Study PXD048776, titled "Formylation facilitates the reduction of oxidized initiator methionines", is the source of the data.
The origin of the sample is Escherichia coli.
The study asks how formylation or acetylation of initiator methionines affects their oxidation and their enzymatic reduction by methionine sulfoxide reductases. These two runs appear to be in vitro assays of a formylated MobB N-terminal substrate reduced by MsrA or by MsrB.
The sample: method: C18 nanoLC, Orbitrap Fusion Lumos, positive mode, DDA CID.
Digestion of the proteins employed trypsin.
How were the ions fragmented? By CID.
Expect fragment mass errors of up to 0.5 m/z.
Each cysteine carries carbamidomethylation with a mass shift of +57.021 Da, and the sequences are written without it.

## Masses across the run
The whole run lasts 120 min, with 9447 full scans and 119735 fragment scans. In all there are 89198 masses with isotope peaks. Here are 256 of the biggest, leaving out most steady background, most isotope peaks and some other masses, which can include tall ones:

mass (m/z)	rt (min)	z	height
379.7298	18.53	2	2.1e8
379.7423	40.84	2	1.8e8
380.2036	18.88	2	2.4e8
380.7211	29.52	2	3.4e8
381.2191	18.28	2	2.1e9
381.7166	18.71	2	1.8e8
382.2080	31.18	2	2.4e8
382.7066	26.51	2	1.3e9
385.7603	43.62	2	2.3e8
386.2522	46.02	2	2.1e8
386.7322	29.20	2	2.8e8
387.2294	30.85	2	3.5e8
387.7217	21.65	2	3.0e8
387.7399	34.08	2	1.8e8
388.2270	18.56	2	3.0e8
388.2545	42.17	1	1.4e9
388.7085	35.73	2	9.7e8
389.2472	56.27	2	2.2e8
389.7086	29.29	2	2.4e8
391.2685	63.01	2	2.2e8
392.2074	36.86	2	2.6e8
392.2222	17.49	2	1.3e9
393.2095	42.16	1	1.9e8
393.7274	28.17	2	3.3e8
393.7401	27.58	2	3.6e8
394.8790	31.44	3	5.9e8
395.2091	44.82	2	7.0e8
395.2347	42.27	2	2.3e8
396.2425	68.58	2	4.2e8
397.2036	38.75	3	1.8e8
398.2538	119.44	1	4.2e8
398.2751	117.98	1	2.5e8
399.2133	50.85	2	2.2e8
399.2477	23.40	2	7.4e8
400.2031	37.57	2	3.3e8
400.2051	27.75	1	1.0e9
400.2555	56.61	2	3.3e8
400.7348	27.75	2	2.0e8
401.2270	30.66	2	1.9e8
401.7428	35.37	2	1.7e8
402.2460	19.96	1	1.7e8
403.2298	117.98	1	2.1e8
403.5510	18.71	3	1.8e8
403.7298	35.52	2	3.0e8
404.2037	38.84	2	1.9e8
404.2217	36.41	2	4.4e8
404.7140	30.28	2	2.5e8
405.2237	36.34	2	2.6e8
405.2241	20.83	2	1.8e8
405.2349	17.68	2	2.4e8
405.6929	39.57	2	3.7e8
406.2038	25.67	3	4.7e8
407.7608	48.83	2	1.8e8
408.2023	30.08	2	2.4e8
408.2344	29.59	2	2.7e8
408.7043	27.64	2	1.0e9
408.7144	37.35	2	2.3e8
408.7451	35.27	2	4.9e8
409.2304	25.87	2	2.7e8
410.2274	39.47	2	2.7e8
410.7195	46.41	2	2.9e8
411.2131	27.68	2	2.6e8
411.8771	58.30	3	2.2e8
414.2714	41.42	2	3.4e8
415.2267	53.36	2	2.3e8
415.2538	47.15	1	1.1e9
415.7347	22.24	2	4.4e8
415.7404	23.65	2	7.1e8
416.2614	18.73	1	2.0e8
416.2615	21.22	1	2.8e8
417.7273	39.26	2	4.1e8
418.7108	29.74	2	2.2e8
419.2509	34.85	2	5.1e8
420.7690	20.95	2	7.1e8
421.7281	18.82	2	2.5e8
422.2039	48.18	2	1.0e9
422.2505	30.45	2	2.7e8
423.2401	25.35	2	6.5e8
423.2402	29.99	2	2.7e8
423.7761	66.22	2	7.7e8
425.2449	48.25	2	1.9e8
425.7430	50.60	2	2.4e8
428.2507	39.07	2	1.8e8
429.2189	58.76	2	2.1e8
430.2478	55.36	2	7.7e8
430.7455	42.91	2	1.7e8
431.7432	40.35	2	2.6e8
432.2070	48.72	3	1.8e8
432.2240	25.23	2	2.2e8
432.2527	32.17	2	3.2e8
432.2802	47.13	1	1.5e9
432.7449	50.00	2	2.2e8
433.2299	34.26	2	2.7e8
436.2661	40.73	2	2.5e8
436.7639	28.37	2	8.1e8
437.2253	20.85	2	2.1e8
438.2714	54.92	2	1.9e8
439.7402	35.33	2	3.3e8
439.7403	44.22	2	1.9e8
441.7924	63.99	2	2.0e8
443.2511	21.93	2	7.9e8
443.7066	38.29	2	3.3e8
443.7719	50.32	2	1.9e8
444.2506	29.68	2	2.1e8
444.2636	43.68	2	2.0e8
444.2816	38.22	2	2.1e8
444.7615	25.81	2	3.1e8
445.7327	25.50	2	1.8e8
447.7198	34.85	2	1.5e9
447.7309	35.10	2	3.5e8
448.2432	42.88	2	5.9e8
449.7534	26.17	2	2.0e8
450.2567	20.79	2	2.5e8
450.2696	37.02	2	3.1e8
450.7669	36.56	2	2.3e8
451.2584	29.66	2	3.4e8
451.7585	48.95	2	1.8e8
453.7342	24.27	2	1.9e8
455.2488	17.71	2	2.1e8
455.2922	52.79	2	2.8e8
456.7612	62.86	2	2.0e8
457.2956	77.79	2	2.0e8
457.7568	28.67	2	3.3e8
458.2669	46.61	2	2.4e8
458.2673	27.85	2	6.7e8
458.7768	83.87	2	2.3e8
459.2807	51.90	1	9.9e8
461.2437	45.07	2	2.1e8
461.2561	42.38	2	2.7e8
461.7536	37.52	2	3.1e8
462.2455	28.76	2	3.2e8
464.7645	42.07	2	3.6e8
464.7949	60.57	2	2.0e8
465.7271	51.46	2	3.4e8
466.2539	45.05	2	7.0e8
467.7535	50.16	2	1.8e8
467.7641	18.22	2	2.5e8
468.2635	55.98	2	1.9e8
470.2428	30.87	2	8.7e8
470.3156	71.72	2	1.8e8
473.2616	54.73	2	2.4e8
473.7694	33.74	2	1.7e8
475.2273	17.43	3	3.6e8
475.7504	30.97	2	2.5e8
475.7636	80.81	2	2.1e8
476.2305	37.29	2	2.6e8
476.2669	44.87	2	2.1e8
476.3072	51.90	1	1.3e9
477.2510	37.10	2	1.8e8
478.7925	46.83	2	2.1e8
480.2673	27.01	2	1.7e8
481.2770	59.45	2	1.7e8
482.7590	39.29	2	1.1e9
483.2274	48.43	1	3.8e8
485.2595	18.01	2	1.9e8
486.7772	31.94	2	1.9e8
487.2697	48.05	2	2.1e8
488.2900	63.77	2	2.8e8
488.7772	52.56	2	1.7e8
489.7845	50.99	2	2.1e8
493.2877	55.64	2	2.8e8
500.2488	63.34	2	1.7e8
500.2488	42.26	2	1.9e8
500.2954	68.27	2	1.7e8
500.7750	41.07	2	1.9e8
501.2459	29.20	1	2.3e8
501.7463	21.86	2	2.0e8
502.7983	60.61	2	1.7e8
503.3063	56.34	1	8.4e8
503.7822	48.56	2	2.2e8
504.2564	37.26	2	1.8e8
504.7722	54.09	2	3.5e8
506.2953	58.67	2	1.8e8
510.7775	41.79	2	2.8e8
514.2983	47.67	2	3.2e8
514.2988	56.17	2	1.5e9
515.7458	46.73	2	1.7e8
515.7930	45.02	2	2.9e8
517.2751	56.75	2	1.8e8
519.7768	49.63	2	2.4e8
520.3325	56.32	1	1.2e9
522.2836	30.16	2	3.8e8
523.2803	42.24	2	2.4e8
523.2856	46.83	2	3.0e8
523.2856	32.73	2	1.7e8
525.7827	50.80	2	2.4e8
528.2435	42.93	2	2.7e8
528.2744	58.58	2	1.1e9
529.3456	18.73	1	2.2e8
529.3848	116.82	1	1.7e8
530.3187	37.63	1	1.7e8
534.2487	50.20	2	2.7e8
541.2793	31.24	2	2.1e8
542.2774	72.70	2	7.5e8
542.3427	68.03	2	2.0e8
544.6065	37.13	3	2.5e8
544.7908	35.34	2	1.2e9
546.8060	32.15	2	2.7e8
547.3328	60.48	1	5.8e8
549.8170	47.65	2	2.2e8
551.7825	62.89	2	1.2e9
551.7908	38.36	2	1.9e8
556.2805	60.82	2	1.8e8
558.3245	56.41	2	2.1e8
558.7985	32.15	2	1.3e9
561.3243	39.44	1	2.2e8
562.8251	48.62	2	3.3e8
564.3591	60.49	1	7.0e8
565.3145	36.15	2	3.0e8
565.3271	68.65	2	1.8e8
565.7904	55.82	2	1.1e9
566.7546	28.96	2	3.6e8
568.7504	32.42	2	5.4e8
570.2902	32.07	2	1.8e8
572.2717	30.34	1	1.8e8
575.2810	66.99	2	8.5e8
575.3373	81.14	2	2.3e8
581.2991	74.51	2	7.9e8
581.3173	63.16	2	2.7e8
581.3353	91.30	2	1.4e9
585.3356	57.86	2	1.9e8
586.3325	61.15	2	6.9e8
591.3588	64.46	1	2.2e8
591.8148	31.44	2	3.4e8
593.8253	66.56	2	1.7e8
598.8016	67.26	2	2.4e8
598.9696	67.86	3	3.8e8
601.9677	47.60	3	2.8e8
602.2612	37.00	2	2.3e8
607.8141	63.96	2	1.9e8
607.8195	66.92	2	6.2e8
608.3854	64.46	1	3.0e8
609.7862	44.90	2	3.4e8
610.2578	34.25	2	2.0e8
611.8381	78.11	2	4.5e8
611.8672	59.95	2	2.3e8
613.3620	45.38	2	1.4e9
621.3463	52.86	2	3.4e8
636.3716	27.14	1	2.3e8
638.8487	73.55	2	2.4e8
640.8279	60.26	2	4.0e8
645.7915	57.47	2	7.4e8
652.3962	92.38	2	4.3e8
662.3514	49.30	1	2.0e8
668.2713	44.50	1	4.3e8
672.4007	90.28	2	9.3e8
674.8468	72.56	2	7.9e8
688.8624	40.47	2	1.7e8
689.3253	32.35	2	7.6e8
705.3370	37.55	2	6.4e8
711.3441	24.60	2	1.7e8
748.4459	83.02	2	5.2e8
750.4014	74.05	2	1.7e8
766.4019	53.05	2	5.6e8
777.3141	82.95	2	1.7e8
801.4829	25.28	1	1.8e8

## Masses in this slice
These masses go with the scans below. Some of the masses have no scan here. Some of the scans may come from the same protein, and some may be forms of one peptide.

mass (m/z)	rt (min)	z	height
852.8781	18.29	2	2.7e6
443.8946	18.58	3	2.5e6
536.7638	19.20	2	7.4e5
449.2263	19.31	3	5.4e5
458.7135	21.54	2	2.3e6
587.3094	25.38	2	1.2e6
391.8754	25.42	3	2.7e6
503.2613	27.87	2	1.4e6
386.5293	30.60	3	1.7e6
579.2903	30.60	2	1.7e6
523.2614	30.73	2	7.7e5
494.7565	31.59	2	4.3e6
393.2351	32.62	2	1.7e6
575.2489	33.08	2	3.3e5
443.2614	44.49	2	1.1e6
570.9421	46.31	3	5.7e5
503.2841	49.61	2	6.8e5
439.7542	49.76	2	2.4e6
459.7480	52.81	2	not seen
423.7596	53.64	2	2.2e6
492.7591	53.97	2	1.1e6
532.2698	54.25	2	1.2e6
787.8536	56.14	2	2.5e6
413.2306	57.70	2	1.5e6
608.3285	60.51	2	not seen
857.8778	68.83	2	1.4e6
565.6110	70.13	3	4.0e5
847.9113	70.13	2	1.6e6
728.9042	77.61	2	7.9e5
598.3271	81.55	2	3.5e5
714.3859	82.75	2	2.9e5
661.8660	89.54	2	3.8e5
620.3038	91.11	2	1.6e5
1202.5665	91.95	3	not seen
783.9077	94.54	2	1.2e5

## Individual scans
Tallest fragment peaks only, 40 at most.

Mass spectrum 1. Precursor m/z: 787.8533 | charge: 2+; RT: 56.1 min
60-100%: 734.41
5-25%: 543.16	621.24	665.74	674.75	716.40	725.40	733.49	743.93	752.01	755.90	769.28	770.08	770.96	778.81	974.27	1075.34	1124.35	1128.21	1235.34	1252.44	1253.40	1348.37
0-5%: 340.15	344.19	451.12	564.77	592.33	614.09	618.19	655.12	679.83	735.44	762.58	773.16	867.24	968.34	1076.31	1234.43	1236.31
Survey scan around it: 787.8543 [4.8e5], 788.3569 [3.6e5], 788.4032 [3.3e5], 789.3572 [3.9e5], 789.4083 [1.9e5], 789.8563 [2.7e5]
Fragment ions: none made
Sequence: no reliable match

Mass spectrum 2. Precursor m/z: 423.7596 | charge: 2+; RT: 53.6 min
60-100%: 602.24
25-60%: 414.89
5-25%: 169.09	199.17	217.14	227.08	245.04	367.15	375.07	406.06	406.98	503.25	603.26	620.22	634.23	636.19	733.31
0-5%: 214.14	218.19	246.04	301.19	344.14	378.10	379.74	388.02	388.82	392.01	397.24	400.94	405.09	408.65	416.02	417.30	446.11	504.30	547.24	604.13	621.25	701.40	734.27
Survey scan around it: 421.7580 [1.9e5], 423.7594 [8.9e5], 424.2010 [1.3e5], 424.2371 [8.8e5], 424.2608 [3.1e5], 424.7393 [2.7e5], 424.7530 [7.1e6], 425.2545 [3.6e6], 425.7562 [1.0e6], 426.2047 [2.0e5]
Fragment ions:
* 217.14 = a2
* 227.08 = b2-H2O
* 245.04 = b2
* 344.14 = b3
* 367.15 = y7++
* 414.89 = parent-H2O++
* 503.25 = y5
* 504.30 = y5 isotope
* 602.24 = y6
* 603.26 = y6 isotope
* 733.31 = y7
* 734.27 = y7 isotope
Sequence: IMVSGLVK
Conf.: very high, 99%
From: Xaa-Pro aminopeptidase (pepP, P15034)

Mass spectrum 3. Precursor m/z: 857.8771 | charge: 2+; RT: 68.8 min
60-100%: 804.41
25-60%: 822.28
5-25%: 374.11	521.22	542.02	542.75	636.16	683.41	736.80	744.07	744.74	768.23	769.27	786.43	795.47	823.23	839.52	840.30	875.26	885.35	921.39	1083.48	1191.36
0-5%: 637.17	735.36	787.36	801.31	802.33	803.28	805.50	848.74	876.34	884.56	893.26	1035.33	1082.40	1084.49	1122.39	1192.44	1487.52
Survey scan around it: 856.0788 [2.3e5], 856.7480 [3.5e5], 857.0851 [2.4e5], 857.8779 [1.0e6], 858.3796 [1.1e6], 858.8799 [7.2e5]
Fragment ions: none made
Sequence: not identified

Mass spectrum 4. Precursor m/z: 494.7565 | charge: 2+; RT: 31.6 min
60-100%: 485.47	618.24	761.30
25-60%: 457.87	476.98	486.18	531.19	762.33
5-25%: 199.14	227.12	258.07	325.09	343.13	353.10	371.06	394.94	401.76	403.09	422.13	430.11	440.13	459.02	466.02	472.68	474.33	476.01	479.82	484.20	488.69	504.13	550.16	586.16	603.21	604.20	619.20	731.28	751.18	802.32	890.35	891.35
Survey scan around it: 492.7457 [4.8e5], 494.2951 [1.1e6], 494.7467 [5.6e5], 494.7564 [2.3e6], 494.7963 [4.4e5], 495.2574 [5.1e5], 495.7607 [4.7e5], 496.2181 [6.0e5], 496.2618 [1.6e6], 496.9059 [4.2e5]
Fragment ions:
* 258.07 = b3
* 343.13 = a4
* 353.10 = b4-H2O
* 371.06 = b4
* 401.76 = y8++
* 403.09 = y3
* 430.11 = a5
* 440.13 = b5-H2O
* 474.33 = y4
* 485.47 = parent-H2O++
* 531.19 = y5
* 586.16 = b7
* 618.24 = y6
* 619.20 = y6 isotope
* 731.28 = y7
* 802.32 = y8
Sequence: ADAISGAVER
Conf.: very high, 99%
From: Cation/acetate symporter ActP (actP, Q8X5T7)

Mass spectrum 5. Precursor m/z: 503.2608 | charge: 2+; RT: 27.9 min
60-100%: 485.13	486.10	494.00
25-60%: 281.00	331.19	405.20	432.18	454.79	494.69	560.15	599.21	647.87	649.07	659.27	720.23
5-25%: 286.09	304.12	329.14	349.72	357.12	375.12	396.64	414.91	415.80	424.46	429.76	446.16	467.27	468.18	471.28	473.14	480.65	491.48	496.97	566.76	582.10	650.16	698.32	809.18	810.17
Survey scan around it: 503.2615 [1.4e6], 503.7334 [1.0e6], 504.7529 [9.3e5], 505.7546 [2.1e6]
Fragment ions:
* 329.14 = b4-H2O
* 432.18 = y8++
* 446.16 = b5
* 473.14 = y4
* 494.00 = parent-H2O++
* 560.15 = y5
* 659.27 = y6
Sequence: AAGM[Oxidation]VSANLR
Conf.: very high, 99%
From: Translocation and assembly module subunit TamB (tamB, P39321)

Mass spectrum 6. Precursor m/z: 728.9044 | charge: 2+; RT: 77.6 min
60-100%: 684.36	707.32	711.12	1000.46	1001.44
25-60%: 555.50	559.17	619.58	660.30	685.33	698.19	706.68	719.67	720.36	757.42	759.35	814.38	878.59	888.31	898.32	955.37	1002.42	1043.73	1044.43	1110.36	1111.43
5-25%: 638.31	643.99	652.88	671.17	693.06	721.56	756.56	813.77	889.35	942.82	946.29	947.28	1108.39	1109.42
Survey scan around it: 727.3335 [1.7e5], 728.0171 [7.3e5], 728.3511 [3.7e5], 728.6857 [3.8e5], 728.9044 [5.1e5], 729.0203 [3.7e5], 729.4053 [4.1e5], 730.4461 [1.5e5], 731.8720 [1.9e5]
Fragment ions:
* 559.17 = y5
* 660.30 = y6
* 698.19 = b7
* 719.67 = parent-H2O++
* 759.35 = y7
* 888.31 = y8
* 889.35 = y8 isotope
* 898.32 = b9
* 955.37 = b10
* 1001.44 = y9
* 1002.42 = y9 isotope
Sequence: PGTSILEVTGEVVR
Conf.: high, 90%
From: Xaa-Pro aminopeptidase (pepP, P15034)

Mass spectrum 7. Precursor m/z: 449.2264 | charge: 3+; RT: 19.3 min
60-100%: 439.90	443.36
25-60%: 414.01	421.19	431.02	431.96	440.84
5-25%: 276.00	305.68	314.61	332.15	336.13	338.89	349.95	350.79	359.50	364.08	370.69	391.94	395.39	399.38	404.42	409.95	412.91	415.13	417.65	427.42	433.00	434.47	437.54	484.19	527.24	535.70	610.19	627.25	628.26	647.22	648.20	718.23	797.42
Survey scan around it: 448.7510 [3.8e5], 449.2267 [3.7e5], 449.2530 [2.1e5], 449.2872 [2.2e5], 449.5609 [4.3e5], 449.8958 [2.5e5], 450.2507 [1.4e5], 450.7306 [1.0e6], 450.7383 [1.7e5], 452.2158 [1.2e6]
Fragment ions:
* 276.00 = y2
* 314.61 = b6++
* 359.50 = y6++
* 414.01 = b4
* 415.13 = b4 isotope
* 443.36 = parent-H2O+++
* 484.19 = y4
* 527.24 = b5
* 535.70 = b10++
* 610.19 = b6-H2O
* 647.22 = y5
* 648.20 = y5 isotope
* 718.23 = y6
Sequence: RAGEITAM[Dioxidation]AHTR
Conf.: high, 90%
From: Xaa-Pro aminopeptidase (pepP, P15034)

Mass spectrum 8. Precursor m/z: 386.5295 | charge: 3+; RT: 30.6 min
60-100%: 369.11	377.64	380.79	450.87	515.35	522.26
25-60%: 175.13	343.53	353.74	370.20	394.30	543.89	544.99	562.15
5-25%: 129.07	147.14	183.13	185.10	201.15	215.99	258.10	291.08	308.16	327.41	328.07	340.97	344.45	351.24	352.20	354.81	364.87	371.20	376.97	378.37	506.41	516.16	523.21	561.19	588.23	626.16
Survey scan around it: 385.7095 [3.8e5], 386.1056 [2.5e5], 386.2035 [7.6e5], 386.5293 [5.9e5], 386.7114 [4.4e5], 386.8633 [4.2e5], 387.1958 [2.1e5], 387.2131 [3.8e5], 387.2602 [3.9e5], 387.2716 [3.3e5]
Fragment ions:
* 129.07 = b2
* 175.13 = y1
* 258.10 = b3
* 308.16 = y5++
* 343.53 = y6++
* 380.79 = parent-H2O+++
* 394.30 = y7++
* 450.87 = y8++
* 515.35 = y9++
* 543.89 = y10++
Sequence: AGEITAMAHTR
Conf.: very high, 99%
From: Xaa-Pro aminopeptidase (pepP, P15034)

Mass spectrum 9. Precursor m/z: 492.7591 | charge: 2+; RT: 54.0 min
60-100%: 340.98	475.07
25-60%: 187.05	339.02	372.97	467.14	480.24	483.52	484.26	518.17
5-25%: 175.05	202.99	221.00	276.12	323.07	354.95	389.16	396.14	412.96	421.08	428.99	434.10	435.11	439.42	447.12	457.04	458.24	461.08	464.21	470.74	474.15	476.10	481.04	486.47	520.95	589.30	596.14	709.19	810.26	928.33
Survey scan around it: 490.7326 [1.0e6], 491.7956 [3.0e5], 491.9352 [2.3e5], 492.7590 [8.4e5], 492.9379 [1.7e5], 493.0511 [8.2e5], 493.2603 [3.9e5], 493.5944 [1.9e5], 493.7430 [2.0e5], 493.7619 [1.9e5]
Fragment ions:
* 175.05 = y1
* 276.12 = y2
* 389.16 = y3
* 396.14 = b4
* 467.14 = b5
* 483.52 = parent-H2O++
* 518.17 = y4
* 589.30 = y5
* 596.14 = b6
* 709.19 = b7
* 810.26 = b8
Sequence: [Gln->pyro-Glu]-QGLNAELTR
Conf.: very high, 99%
From: High frequency lysogenization protein HflD (hflD, Q8X736)

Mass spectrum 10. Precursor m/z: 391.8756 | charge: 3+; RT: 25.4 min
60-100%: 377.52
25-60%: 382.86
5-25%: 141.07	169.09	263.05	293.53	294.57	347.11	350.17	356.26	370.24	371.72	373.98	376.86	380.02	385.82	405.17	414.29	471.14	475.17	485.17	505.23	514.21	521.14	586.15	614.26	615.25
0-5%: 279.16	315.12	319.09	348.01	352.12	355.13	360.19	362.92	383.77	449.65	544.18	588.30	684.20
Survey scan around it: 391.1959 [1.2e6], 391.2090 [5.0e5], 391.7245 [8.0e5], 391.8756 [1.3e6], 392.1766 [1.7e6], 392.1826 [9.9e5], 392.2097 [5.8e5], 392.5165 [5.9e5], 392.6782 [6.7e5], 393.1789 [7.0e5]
Fragment ions:
* 293.53 = b6++
* 294.57 = y5++
* 347.11 = y3
* 350.17 = b7++
* 352.12 = y6++
* 414.29 = b8++
* 449.65 = b9++
* 471.14 = b5
* 475.17 = y4
* 586.15 = b6
* 588.30 = y5
Sequence: KGADVDLQAEK
Conf.: very high, 99%
From: Probable Sec-independent protein translocase protein TatE (tatE, P0A845)

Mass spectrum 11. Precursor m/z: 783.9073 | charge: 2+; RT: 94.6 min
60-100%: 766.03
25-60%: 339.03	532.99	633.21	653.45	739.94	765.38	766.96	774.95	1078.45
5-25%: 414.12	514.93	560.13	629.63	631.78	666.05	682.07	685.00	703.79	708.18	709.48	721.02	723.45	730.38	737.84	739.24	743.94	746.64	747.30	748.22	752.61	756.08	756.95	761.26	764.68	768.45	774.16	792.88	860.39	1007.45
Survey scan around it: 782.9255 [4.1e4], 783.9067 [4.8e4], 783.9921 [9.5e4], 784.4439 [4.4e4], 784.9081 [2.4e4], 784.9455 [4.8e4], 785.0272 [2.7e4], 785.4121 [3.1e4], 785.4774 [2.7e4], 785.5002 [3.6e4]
Fragment ions:
* 560.13 = b5
* 633.21 = y5
* 653.45 = y11++
* 747.30 = y6
* 774.95 = parent-H2O++
* 860.39 = y7
* 1007.45 = y8
* 1078.45 = y9
Sequence: NFNLAM[Oxidation]INPIFTR
Conf.: very high, 99%
From: Translocation and assembly module subunit TamB (tamB, P39321)

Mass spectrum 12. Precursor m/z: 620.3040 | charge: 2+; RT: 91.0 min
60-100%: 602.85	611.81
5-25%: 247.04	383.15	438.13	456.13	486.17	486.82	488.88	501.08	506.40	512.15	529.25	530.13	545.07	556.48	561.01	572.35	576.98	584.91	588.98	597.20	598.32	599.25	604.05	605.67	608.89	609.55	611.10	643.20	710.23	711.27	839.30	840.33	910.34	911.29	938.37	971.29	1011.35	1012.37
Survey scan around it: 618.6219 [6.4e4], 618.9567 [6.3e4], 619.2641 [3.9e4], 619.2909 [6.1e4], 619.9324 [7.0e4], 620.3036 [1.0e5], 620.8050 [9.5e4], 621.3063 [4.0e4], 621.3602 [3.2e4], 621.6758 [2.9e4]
Fragment ions:
* 383.15 = b4-H2O
* 506.40 = y8++
* 512.15 = b5-H2O
* 530.13 = b5
* 597.20 = y4
* 611.10 = parent-H2O++
* 643.20 = b6
* 710.23 = y5
* 839.30 = y6
* 840.33 = y6 isotope
* 910.34 = y7
* 1011.35 = y8
Sequence: DLTAEIW[Dioxidation]FGR
Conf.: moderate, 80%
From: Xaa-Pro aminopeptidase (pepP, P15034), if the peptide is right

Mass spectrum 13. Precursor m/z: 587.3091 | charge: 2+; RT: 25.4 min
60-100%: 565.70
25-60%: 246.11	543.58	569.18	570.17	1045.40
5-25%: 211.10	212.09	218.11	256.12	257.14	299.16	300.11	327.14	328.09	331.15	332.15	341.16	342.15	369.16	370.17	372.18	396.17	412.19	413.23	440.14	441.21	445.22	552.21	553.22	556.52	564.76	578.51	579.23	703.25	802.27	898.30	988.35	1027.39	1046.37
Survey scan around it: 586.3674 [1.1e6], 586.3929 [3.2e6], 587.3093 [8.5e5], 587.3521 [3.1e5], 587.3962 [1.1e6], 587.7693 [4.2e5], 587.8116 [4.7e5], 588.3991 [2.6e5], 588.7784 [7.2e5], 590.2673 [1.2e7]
Fragment ions:
* 372.18 = b4
* 569.18 = b6-NH3
* 578.51 = parent-H2O++
* 703.25 = y6
* 802.27 = y7
* 898.30 = b9
* 988.35 = y9
* 1027.39 = b10
* 1045.40 = y10
* 1046.37 = y10 isotope
Sequence: KGADVDLQAEK
Conf.: very high, 99%
From: Probable Sec-independent protein translocase protein TatE (tatE, P0A845)

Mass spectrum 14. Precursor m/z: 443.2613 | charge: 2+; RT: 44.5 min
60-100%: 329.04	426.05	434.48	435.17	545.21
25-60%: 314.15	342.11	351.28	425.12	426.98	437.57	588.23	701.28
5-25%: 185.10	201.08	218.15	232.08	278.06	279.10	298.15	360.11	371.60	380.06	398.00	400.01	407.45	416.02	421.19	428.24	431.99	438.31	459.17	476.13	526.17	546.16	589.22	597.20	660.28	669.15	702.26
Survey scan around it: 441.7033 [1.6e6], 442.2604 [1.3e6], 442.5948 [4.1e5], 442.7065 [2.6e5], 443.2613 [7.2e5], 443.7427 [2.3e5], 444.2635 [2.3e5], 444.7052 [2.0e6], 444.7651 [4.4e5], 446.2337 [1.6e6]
Fragment ions:
* 185.10 = b2
* 298.15 = b3
* 342.11 = y3-H2O
* 351.28 = y6++
* 360.11 = y3
* 434.48 = parent-H2O++
* 435.17 = parent-NH3++
* 459.17 = y4
* 526.17 = b5
* 588.23 = y5
* 589.22 = y5 isotope
* 597.20 = b6
* 701.28 = y6
* 702.26 = y6 isotope
Sequence: ALLEVANR
Conf.: very high, 99%
From: Single-stranded-DNA-specific exonuclease RecJ (recJ, P21893)

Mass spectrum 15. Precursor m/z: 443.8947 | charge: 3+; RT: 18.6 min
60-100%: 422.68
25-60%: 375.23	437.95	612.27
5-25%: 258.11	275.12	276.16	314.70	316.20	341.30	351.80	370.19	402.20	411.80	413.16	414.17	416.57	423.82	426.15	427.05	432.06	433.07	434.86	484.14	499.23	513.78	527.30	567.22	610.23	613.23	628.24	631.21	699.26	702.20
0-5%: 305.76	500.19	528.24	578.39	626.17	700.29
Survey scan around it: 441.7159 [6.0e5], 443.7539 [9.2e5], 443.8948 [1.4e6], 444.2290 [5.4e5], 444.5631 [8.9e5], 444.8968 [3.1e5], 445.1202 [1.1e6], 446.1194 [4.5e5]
Relative to scan 7, this peptide measures about 16.00 Da lighter. Recurring here: scan 7's b4, b5, b6++ and y4. Moved by the same mass, divided by the ion's charge: that scan's y5 to 631.21, y6 to 702.20, y6++ to 351.80.
Fragment ions:
* 258.11 = y2-H2O
* 314.70 = b6++
* 316.20 = y5++
* 341.30 = b7-H2O++
* 351.80 = y6++
* 402.20 = y7++
* 413.16 = y3
* 414.17 = b4
* 437.95 = parent-H2O+++
* 484.14 = y4
* 499.23 = a5
* 527.30 = b5
* 528.24 = b5 isotope
* 610.23 = b6-H2O
* 628.24 = b6
* 631.21 = y5
* 699.26 = b7
* 700.29 = b7 isotope
* 702.20 = y6
Sequence: RAGEITAM[Oxidation]AHTR
Conf.: very high, 99%
From: Xaa-Pro aminopeptidase (pepP, P15034)

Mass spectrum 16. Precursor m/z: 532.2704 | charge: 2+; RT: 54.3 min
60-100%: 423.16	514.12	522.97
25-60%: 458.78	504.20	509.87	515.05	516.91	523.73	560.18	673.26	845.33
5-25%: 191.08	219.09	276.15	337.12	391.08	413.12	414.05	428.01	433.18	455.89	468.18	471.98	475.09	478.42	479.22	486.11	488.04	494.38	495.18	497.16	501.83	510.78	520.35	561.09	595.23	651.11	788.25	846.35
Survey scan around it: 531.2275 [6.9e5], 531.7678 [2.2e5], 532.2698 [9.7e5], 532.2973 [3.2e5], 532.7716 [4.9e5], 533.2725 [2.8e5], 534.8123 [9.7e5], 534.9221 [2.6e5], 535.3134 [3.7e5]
Fragment ions:
* 191.08 = a2
* 219.09 = b2
* 276.15 = y2 or b3
* 337.12 = y5++
* 391.08 = b4
* 413.12 = y3
* 423.16 = y7++
* 458.78 = y8++
* 486.11 = b5-H2O
* 504.20 = b5
* 522.97 = parent-H2O++
* 560.18 = y4
* 561.09 = y4 isotope
* 651.11 = b6
* 673.26 = y5
* 788.25 = b7 or y6
* 845.33 = y7
* 846.35 = y7 isotope
Sequence: FAGDLFHTR
Conf.: very high, 99%
From: Serine--tRNA ligase (serS, P0A8L3)

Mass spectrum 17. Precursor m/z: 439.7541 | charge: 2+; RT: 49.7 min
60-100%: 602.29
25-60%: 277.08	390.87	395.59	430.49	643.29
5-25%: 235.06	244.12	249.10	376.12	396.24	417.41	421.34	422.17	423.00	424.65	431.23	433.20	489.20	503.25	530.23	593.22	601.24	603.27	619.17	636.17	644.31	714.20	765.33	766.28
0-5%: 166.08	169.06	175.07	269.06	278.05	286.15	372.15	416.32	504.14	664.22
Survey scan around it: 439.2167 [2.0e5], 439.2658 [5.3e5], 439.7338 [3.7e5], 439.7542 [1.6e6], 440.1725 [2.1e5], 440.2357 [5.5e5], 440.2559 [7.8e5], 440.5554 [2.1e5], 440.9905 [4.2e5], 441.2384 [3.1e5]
Relative to scan 2, the neutral mass is about 31.99 Da heavier. The peaks in common include that scan's y5 and y6. Moved by the same mass: scan 2's b2 to 277.08, b3 to 376.12, y7 to 765.33.
Fragment ions:
* 249.10 = a2
* 277.08 = b2
* 376.12 = b3
* 416.32 = y4
* 430.49 = parent-H2O++
* 503.25 = y5
* 504.14 = y5 isotope
* 602.29 = y6
* 603.27 = y6 isotope
* 765.33 = y7
* 766.28 = y7 isotope
Sequence: IM[Dioxidation]VSGLVK
Conf.: high, 90%
From: Xaa-Pro aminopeptidase (pepP, P15034)

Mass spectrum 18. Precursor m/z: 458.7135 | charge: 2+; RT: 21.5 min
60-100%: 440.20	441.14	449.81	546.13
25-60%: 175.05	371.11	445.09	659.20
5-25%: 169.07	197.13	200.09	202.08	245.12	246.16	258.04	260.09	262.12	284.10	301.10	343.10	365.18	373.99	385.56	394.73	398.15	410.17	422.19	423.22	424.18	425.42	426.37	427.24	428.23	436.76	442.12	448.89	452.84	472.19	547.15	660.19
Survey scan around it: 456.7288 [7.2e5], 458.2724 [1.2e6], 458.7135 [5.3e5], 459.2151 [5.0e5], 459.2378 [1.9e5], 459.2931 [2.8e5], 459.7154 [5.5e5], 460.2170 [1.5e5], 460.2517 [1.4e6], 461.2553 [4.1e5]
Against scan 8, this peptide measures about 241.15 Da lighter. Shared peaks include scan 8's b3. Moved by the same mass, divided by the ion's charge: scan 8's y9++ to 394.73 (y7++ here), y10++ to 423.22 (y8++ here).
Fragment ions:
* 258.04 = b3
* 343.10 = a4
* 371.11 = b4
* 373.99 = y3
* 394.73 = y7++
* 423.22 = y8++
* 445.09 = y4
* 449.81 = parent-H2O++
* 472.19 = b5
* 546.13 = y5
* 547.15 = y5 isotope
* 659.20 = y6
* 660.19 = y6 isotope
Sequence: AGEITAM[Oxidation]AH
Conf.: high, 95%
From: Xaa-Pro aminopeptidase (pepP, P15034)

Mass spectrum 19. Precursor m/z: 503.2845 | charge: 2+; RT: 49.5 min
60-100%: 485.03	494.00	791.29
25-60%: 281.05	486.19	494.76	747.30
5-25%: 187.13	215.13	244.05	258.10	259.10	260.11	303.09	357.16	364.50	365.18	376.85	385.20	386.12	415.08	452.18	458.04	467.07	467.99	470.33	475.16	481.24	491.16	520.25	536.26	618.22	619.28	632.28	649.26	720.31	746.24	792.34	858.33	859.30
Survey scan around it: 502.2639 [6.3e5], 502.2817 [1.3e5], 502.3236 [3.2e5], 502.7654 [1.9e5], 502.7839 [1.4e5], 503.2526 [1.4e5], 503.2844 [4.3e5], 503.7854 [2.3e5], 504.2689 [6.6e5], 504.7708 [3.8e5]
Fragment ions:
* 187.13 = a2
* 215.13 = b2
* 258.10 = a3 or y2-H2O
* 357.16 = b4
* 452.18 = b5-H2O
* 470.33 = b5
* 494.00 = parent-H2O++
* 536.26 = y4
* 632.28 = y5-NH3
* 649.26 = y5
* 720.31 = y6
* 791.29 = y7
* 792.34 = y7 isotope
* 859.30 = b8
Sequence: TIAALYPEK
Conf.: very high, 99%
From: UPF0053 inner membrane protein YfjD (yfjD, P37908)

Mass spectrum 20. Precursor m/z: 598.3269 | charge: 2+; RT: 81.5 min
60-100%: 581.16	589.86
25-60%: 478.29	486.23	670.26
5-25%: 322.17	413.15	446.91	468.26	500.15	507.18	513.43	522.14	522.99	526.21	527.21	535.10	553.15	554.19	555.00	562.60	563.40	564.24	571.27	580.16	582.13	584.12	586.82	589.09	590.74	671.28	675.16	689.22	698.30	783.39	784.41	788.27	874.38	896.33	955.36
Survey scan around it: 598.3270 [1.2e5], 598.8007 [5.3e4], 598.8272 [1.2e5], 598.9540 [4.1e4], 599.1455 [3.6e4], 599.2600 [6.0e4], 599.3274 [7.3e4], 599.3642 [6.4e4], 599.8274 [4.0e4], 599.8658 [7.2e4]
Fragment ions:
* 322.17 = y2
* 413.15 = b4
* 507.18 = y4
* 513.43 = y8++
* 526.21 = b5
* 527.21 = b5 isotope
* 589.09 = parent-H2O++
* 670.26 = y5
* 689.22 = b6
* 783.39 = y6
* 874.38 = b8
* 896.33 = y7
Sequence: AVEILYNAFR
Conf.: very high, 99%
From: Single-stranded-DNA-specific exonuclease RecJ (recJ, P21893)

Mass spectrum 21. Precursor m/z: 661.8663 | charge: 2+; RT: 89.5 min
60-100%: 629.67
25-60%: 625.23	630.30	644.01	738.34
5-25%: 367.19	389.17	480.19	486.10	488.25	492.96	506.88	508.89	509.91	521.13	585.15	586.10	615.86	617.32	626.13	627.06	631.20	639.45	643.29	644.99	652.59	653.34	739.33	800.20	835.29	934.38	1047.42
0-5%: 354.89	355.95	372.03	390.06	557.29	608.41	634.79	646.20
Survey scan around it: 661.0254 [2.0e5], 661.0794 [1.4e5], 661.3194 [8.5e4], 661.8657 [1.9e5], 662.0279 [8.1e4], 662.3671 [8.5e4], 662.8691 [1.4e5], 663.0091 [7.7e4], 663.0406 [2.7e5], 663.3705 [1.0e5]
Fragment ions:
* 372.03 = b3
* 389.17 = y3
* 390.06 = y3 isotope
* 486.10 = b4
* 488.25 = y4
* 585.15 = b5
* 586.10 = b5 isotope
* 625.23 = y5
* 626.13 = y5 isotope
* 652.59 = parent-H2O++
* 738.34 = y6
* 739.33 = y6 isotope
* 835.29 = b7
* 934.38 = b8
* 1047.42 = b9
Sequence: [Gln->pyro-Glu]-QLM[Oxidation]NVLHVITR
Conf.: very high, 99%
From: Glycogen phosphorylase (glgP, P0AC86)

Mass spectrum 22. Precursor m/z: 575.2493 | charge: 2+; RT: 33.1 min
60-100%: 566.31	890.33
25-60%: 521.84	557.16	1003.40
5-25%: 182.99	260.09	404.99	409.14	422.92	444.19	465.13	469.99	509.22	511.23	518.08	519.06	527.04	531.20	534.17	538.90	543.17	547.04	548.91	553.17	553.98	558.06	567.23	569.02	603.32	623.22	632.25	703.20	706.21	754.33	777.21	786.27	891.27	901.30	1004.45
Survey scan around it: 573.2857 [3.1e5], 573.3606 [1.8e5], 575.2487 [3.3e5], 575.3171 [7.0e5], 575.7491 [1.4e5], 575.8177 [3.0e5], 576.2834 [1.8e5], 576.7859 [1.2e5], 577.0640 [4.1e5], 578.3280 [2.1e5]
Fragment ions:
* 409.14 = y3
* 509.22 = b4-H2O
* 527.04 = b4
* 566.31 = parent-H2O++
* 623.22 = y5
* 786.27 = y6
* 901.30 = y7
Sequence: M[Oxidation]TDYTLSM[Oxidation]R
Conf.: very high, 99%
From: Translocation and assembly module subunit TamB (tamB, P39321)

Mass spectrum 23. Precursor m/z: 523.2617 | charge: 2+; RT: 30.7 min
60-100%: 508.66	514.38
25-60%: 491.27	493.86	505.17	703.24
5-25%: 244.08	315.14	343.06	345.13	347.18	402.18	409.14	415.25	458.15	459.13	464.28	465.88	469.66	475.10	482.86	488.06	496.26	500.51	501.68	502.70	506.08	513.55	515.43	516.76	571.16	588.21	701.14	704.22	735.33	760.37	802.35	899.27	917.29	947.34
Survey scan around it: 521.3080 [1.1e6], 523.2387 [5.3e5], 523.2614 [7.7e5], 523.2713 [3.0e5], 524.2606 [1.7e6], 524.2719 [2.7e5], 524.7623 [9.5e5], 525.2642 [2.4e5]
Compared with scan 13, this peptide measures about 128.09 Da lighter. Recurring here: that scan's y6 and y7. Shifted by that mass: that scan's b4 to 244.08 (b3 here), b10 to 899.27 (b9 here), y10 to 917.29 (y8 here).
Fragment ions:
* 244.08 = b3
* 315.14 = a4
* 343.06 = b4
* 347.18 = y3
* 458.15 = b5 or y4-NH3
* 459.13 = y8++
* 475.10 = y4
* 514.38 = parent-H2O++
* 571.16 = b6
* 588.21 = y5
* 703.24 = y6
* 704.22 = y6 isotope
* 802.35 = y7
* 899.27 = b9
* 917.29 = y8
Sequence: GADVDLQAEK
Conf.: very high, 99%
From: Probable Sec-independent protein translocase protein TatE (tatE, P0A845)

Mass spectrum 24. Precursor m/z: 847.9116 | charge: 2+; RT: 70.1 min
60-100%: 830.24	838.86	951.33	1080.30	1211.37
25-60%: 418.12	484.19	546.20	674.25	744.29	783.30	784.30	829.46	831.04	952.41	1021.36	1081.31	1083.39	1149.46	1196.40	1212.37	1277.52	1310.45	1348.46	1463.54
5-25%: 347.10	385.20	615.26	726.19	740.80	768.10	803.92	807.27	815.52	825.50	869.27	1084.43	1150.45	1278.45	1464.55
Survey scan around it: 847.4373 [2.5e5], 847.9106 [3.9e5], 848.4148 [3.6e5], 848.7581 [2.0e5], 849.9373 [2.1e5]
Fragment ions:
* 347.10 = y3
* 385.20 = b4
* 418.12 = y4
* 484.19 = b5
* 546.20 = y5
* 615.26 = b6
* 674.25 = y6
* 726.19 = b7-H2O
* 740.80 = y13++
* 744.29 = b7
* 838.86 = parent-H2O++
* 951.33 = y8
* 952.41 = y8 isotope
* 1021.36 = b9
* 1080.30 = y9
* 1081.31 = y9 isotope
* 1149.46 = b10
* 1150.45 = b10 isotope
* 1211.37 = y10
* 1212.37 = y10 isotope
* 1277.52 = b11
* 1278.45 = b11 isotope
* 1310.45 = y11
* 1348.46 = b12
* 1463.54 = b13
* 1464.55 = b13 isotope
Sequence: TLVAVMENYQQADGR
Conf.: very high, 99%
From: Serine--tRNA ligase (serS, P0A8L3)

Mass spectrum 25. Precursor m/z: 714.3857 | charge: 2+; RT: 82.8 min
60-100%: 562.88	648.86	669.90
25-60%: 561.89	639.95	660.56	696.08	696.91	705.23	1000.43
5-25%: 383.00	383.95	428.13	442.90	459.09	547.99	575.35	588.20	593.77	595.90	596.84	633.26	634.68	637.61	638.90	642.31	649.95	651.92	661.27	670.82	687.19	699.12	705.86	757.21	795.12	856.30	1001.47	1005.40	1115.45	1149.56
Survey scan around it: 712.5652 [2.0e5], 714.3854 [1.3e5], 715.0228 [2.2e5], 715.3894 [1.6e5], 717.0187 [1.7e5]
Fragment ions:
* 428.13 = b4
* 593.77 = y10++
* 705.23 = parent-H2O++
* 1000.43 = y8
* 1001.47 = y8 isotope
* 1115.45 = y9
Sequence: IKADPDAKW[Dioxidation]VPR
Conf.: very low, 25%
From: Glycogen phosphorylase (glgP, P0AC86), if the peptide is right

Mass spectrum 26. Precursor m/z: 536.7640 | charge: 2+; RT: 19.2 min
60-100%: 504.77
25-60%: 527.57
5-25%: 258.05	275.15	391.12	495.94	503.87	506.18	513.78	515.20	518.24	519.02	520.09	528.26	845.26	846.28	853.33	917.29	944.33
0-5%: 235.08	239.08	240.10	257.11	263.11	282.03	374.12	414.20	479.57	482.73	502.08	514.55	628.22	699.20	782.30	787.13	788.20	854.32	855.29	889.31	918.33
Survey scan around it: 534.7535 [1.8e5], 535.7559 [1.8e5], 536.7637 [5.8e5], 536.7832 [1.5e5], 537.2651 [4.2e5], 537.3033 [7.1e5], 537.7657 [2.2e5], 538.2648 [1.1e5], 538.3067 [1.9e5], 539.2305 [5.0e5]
Relative to scan 15, the neutral mass is about 257.15 Da lighter. Recurring here: that scan's b6 and b7. Shifted by that mass: scan 15's y5 to 374.12 (y3 here).
Fragment ions:
* 257.11 = a3
* 374.12 = y3
* 527.57 = parent-H2O++
* 628.22 = b6
* 699.20 = b7
* 845.26 = y8
* 889.31 = a9
* 917.29 = b9
* 918.33 = b9 isotope
Sequence: RAGEITAM[Oxidation]AH
Conf.: very high, 99%
From: Xaa-Pro aminopeptidase (pepP, P15034)

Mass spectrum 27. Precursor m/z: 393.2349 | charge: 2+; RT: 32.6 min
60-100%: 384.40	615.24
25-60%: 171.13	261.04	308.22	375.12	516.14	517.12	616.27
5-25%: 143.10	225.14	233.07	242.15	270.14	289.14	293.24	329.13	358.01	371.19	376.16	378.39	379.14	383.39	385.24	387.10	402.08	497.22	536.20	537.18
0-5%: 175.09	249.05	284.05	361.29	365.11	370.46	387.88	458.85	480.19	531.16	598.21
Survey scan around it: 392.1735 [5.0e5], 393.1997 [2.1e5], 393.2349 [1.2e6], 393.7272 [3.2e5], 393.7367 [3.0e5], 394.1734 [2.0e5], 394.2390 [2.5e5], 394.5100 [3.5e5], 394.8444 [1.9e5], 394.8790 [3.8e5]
Fragment ions:
* 143.10 = a2
* 171.13 = b2
* 175.09 = y1
* 242.15 = a3
* 270.14 = b3
* 289.14 = y2
* 308.22 = y5++
* 358.01 = y6++
* 384.40 = parent-H2O++
* 402.08 = y3
* 480.19 = b5-NH3
* 497.22 = b5
* 516.14 = y4
* 598.21 = y5-NH3
* 615.24 = y5
* 616.27 = y5 isotope
Sequence: AVVNLNR
Conf.: very high, 99%
From: Translocation and assembly module subunit TamB (tamB, P39321)

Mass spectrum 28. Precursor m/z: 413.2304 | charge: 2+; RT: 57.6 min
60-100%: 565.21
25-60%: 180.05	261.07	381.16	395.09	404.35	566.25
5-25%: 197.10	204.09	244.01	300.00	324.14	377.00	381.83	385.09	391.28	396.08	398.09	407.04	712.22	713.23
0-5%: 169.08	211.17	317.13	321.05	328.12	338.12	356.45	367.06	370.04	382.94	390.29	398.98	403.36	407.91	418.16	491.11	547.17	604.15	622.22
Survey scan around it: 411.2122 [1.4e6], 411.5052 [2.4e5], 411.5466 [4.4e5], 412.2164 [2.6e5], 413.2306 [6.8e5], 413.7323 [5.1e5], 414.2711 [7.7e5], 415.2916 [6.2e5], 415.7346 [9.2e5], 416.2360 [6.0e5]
Fragment ions:
* 204.09 = y2
* 261.07 = b2
* 300.00 = y3-NH3
* 317.13 = y3
* 404.35 = parent-H2O++
* 418.16 = y4
* 491.11 = b4-H2O
* 547.17 = y5-H2O
* 565.21 = y5
* 566.25 = y5 isotope
* 604.15 = b5-H2O
* 622.22 = b5
* 712.22 = y6
* 713.23 = y6 isotope
Sequence: LM[Oxidation]FTIGK
Conf.: high, 95%
From: Glycogen phosphorylase (glgP, P0AC86)

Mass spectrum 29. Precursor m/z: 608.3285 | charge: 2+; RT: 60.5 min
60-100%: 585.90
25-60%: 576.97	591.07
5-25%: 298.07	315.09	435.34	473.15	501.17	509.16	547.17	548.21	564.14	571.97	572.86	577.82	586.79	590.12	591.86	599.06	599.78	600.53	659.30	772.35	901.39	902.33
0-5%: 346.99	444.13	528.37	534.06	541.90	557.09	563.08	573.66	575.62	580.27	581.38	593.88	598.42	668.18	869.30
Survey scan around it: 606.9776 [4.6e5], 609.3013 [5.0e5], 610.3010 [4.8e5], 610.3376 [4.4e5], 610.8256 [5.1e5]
Fragment ions:
* 298.07 = b2-NH3
* 315.09 = b2
* 444.13 = b3
* 473.15 = y4
* 557.09 = b4
* 599.06 = parent-H2O++
* 659.30 = y6
* 772.35 = y7
* 901.39 = y8
* 902.33 = y8 isotope
Sequence: WQELSVAQVR
Conf.: very high, 99%
From: Translocation and assembly module subunit TamB (tamB, P39321)

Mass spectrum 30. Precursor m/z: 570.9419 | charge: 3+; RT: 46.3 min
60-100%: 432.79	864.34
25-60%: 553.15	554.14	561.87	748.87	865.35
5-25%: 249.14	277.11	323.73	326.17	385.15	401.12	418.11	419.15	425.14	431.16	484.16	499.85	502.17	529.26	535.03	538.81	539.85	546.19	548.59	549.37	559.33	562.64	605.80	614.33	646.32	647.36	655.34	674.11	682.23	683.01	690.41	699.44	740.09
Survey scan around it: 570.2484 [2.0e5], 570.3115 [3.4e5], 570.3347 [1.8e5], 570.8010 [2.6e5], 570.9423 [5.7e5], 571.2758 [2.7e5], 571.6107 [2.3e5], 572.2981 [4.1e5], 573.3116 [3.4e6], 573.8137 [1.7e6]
Relative to scan 24, this peptide measures about 16.00 Da heavier. Shared peaks include scan 24's b4, b5, y4, y5 and y6. Moved by the same mass, divided by the ion's charge: scan 24's y13++ to 748.87.
Fragment ions:
* 385.15 = b4
* 401.12 = y4-NH3
* 418.11 = y4
* 484.16 = b5
* 546.19 = y5
* 614.33 = y10++
* 647.36 = b11++
* 674.11 = y6
* 690.41 = y12-H2O++
* 699.44 = y12++
* 748.87 = y13++
Sequence: TLVAVM[Oxidation]ENYQQADGR
Conf.: very high, 99%
From: Serine--tRNA ligase (serS, P0A8L3)

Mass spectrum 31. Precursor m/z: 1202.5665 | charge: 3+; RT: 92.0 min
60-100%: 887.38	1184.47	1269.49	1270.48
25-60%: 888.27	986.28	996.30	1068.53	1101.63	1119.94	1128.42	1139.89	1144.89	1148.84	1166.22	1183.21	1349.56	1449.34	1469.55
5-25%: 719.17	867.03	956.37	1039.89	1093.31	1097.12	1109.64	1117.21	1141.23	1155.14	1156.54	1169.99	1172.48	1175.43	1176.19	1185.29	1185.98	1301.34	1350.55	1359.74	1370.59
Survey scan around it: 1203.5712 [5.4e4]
Fragment ions:
* 1269.49 = y12-NH3
* 1270.48 = y12-NH3 isotope
Sequence: MHQFDKVEM[Oxidation]VQIVRPEDSMAALEEMTGHAEK with an M+3 precursor
Conf.: very low, 20%
Alternatives: M[Oxidation]HQFDKVEMVQIVRPEDSMAALEEMTGHAEK with an M+3 precursor, very low, 20%; MHQFDKVEMVQIVRPEDSM[Oxidation]AALEEMTGHAEK with an M+3 precursor, very low, 10%; MHQFDKVEMVQIVRPEDSMAALEEM[Oxidation]TGHAEK with an M+3 precursor, very low, 5%
Localization is not certain.
From: Serine--tRNA ligase (serS, P0A8L3), if the peptide is right

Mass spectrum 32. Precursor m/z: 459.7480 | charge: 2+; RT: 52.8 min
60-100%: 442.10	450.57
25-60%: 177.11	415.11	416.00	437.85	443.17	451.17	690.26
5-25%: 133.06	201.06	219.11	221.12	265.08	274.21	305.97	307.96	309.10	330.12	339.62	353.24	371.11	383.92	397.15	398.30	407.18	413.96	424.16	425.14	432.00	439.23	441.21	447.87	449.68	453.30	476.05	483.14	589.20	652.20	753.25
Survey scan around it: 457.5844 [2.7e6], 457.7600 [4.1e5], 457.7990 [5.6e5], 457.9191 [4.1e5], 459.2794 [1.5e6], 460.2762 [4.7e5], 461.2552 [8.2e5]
Fragment ions:
* 201.06 = a2
* 274.21 = y2
* 330.12 = b3
* 371.11 = y3-H2O
* 425.14 = b4-H2O
* 450.57 = parent-H2O++
* 476.05 = y4
* 589.20 = y5
* 690.26 = y6
Sequence: DLTLSDVR
Conf.: high, 95%
From: Translocation and assembly module subunit TamB (tamB, P39321)

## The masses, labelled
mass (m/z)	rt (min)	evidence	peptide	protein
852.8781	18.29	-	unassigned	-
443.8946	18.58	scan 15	RAGEITAM[Oxidation]AHTR	pepP
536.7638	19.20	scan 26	RAGEITAM[Oxidation]AH	pepP
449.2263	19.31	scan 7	RAGEITAM[Dioxidation]AHTR	pepP
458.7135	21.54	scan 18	AGEITAM[Oxidation]AH	pepP
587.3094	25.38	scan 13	KGADVDLQAEK	tatE
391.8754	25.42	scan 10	KGADVDLQAEK	tatE
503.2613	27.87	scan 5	AAGM[Oxidation]VSANLR	tamB
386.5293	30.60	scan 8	AGEITAMAHTR	pepP
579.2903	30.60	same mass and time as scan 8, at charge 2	AGEITAMAHTR	pepP
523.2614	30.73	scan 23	GADVDLQAEK	tatE
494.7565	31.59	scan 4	ADAISGAVER	actP
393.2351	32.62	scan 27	AVVNLNR	tamB
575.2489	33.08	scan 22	M[Oxidation]TDYTLSM[Oxidation]R	tamB
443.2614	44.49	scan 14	ALLEVANR	recJ
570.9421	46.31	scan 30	TLVAVM[Oxidation]ENYQQADGR	serS
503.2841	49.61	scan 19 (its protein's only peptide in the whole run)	TIAALYPEK	yfjD (rests on one peptide)
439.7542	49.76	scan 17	IM[Dioxidation]VSGLVK	pepP
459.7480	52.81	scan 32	DLTLSDVR	tamB
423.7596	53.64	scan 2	IMVSGLVK	pepP
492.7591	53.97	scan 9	[Gln->pyro-Glu]-QGLNAELTR	hflD
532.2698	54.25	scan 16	FAGDLFHTR	serS
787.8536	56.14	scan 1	unassigned	-
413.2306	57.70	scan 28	LM[Oxidation]FTIGK	glgP
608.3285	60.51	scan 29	WQELSVAQVR	tamB
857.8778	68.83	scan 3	unassigned	-
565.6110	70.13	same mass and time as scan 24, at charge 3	TLVAVMENYQQADGR	serS
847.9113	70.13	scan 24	TLVAVMENYQQADGR	serS
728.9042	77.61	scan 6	PGTSILEVTGEVVR	pepP
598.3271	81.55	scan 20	AVEILYNAFR	recJ
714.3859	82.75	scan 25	IKADPDAKW[Dioxidation]VPR (only a guess)	glgP, if the peptide is right
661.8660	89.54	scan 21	[Gln->pyro-Glu]-QLM[Oxidation]NVLHVITR	glgP
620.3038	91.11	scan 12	DLTAEIW[Dioxidation]FGR (uncertain)	pepP, if the peptide is right
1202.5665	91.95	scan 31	MHQFDKVEM[Oxidation]VQIVRPEDSMAALEEMTGHAEK with an M+3 precursor (only a guess)	serS, if the peptide is right
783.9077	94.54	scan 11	NFNLAM[Oxidation]INPIFTR	tamB

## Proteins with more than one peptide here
- Scans 2, 6, 7, 8, 15, 17, 18 and 26: 6 peptides of Xaa-Pro aminopeptidase (pepP, P15034). These scans cover residues 187-198 and 307-328 of its 441 residues. Scan 12 may belong here too.
- Scans 5, 11, 22, 27, 29 and 32: 6 peptides of Translocation and assembly module subunit TamB (tamB, P39321). These scans cover residues 57-64, 384-392, 586-595, 727-733, 846-858 and 862-871 of its 1259 residues.
- Scans 10, 13 and 23: 2 peptides of Probable Sec-independent protein translocase protein TatE (tatE, P0A845). These scans cover residues 52-62 of its 67 residues.
- Scans 14 and 20: 2 peptides of Single-stranded-DNA-specific exonuclease RecJ (recJ, P21893). These scans cover residues 60-69 and 266-273 of its 577 residues.
- Scans 16, 24 and 30: 2 peptides of Serine--tRNA ligase (serS, P0A8L3). These scans cover residues 213-221 and 398-412 of its 430 residues. Scan 31 may belong here too.
- Scans 21 and 28: 2 peptides of Glycogen phosphorylase (glgP, P0AC86). These scans cover residues 25-31 and 558-568 of its 815 residues. Scan 25 may belong here too.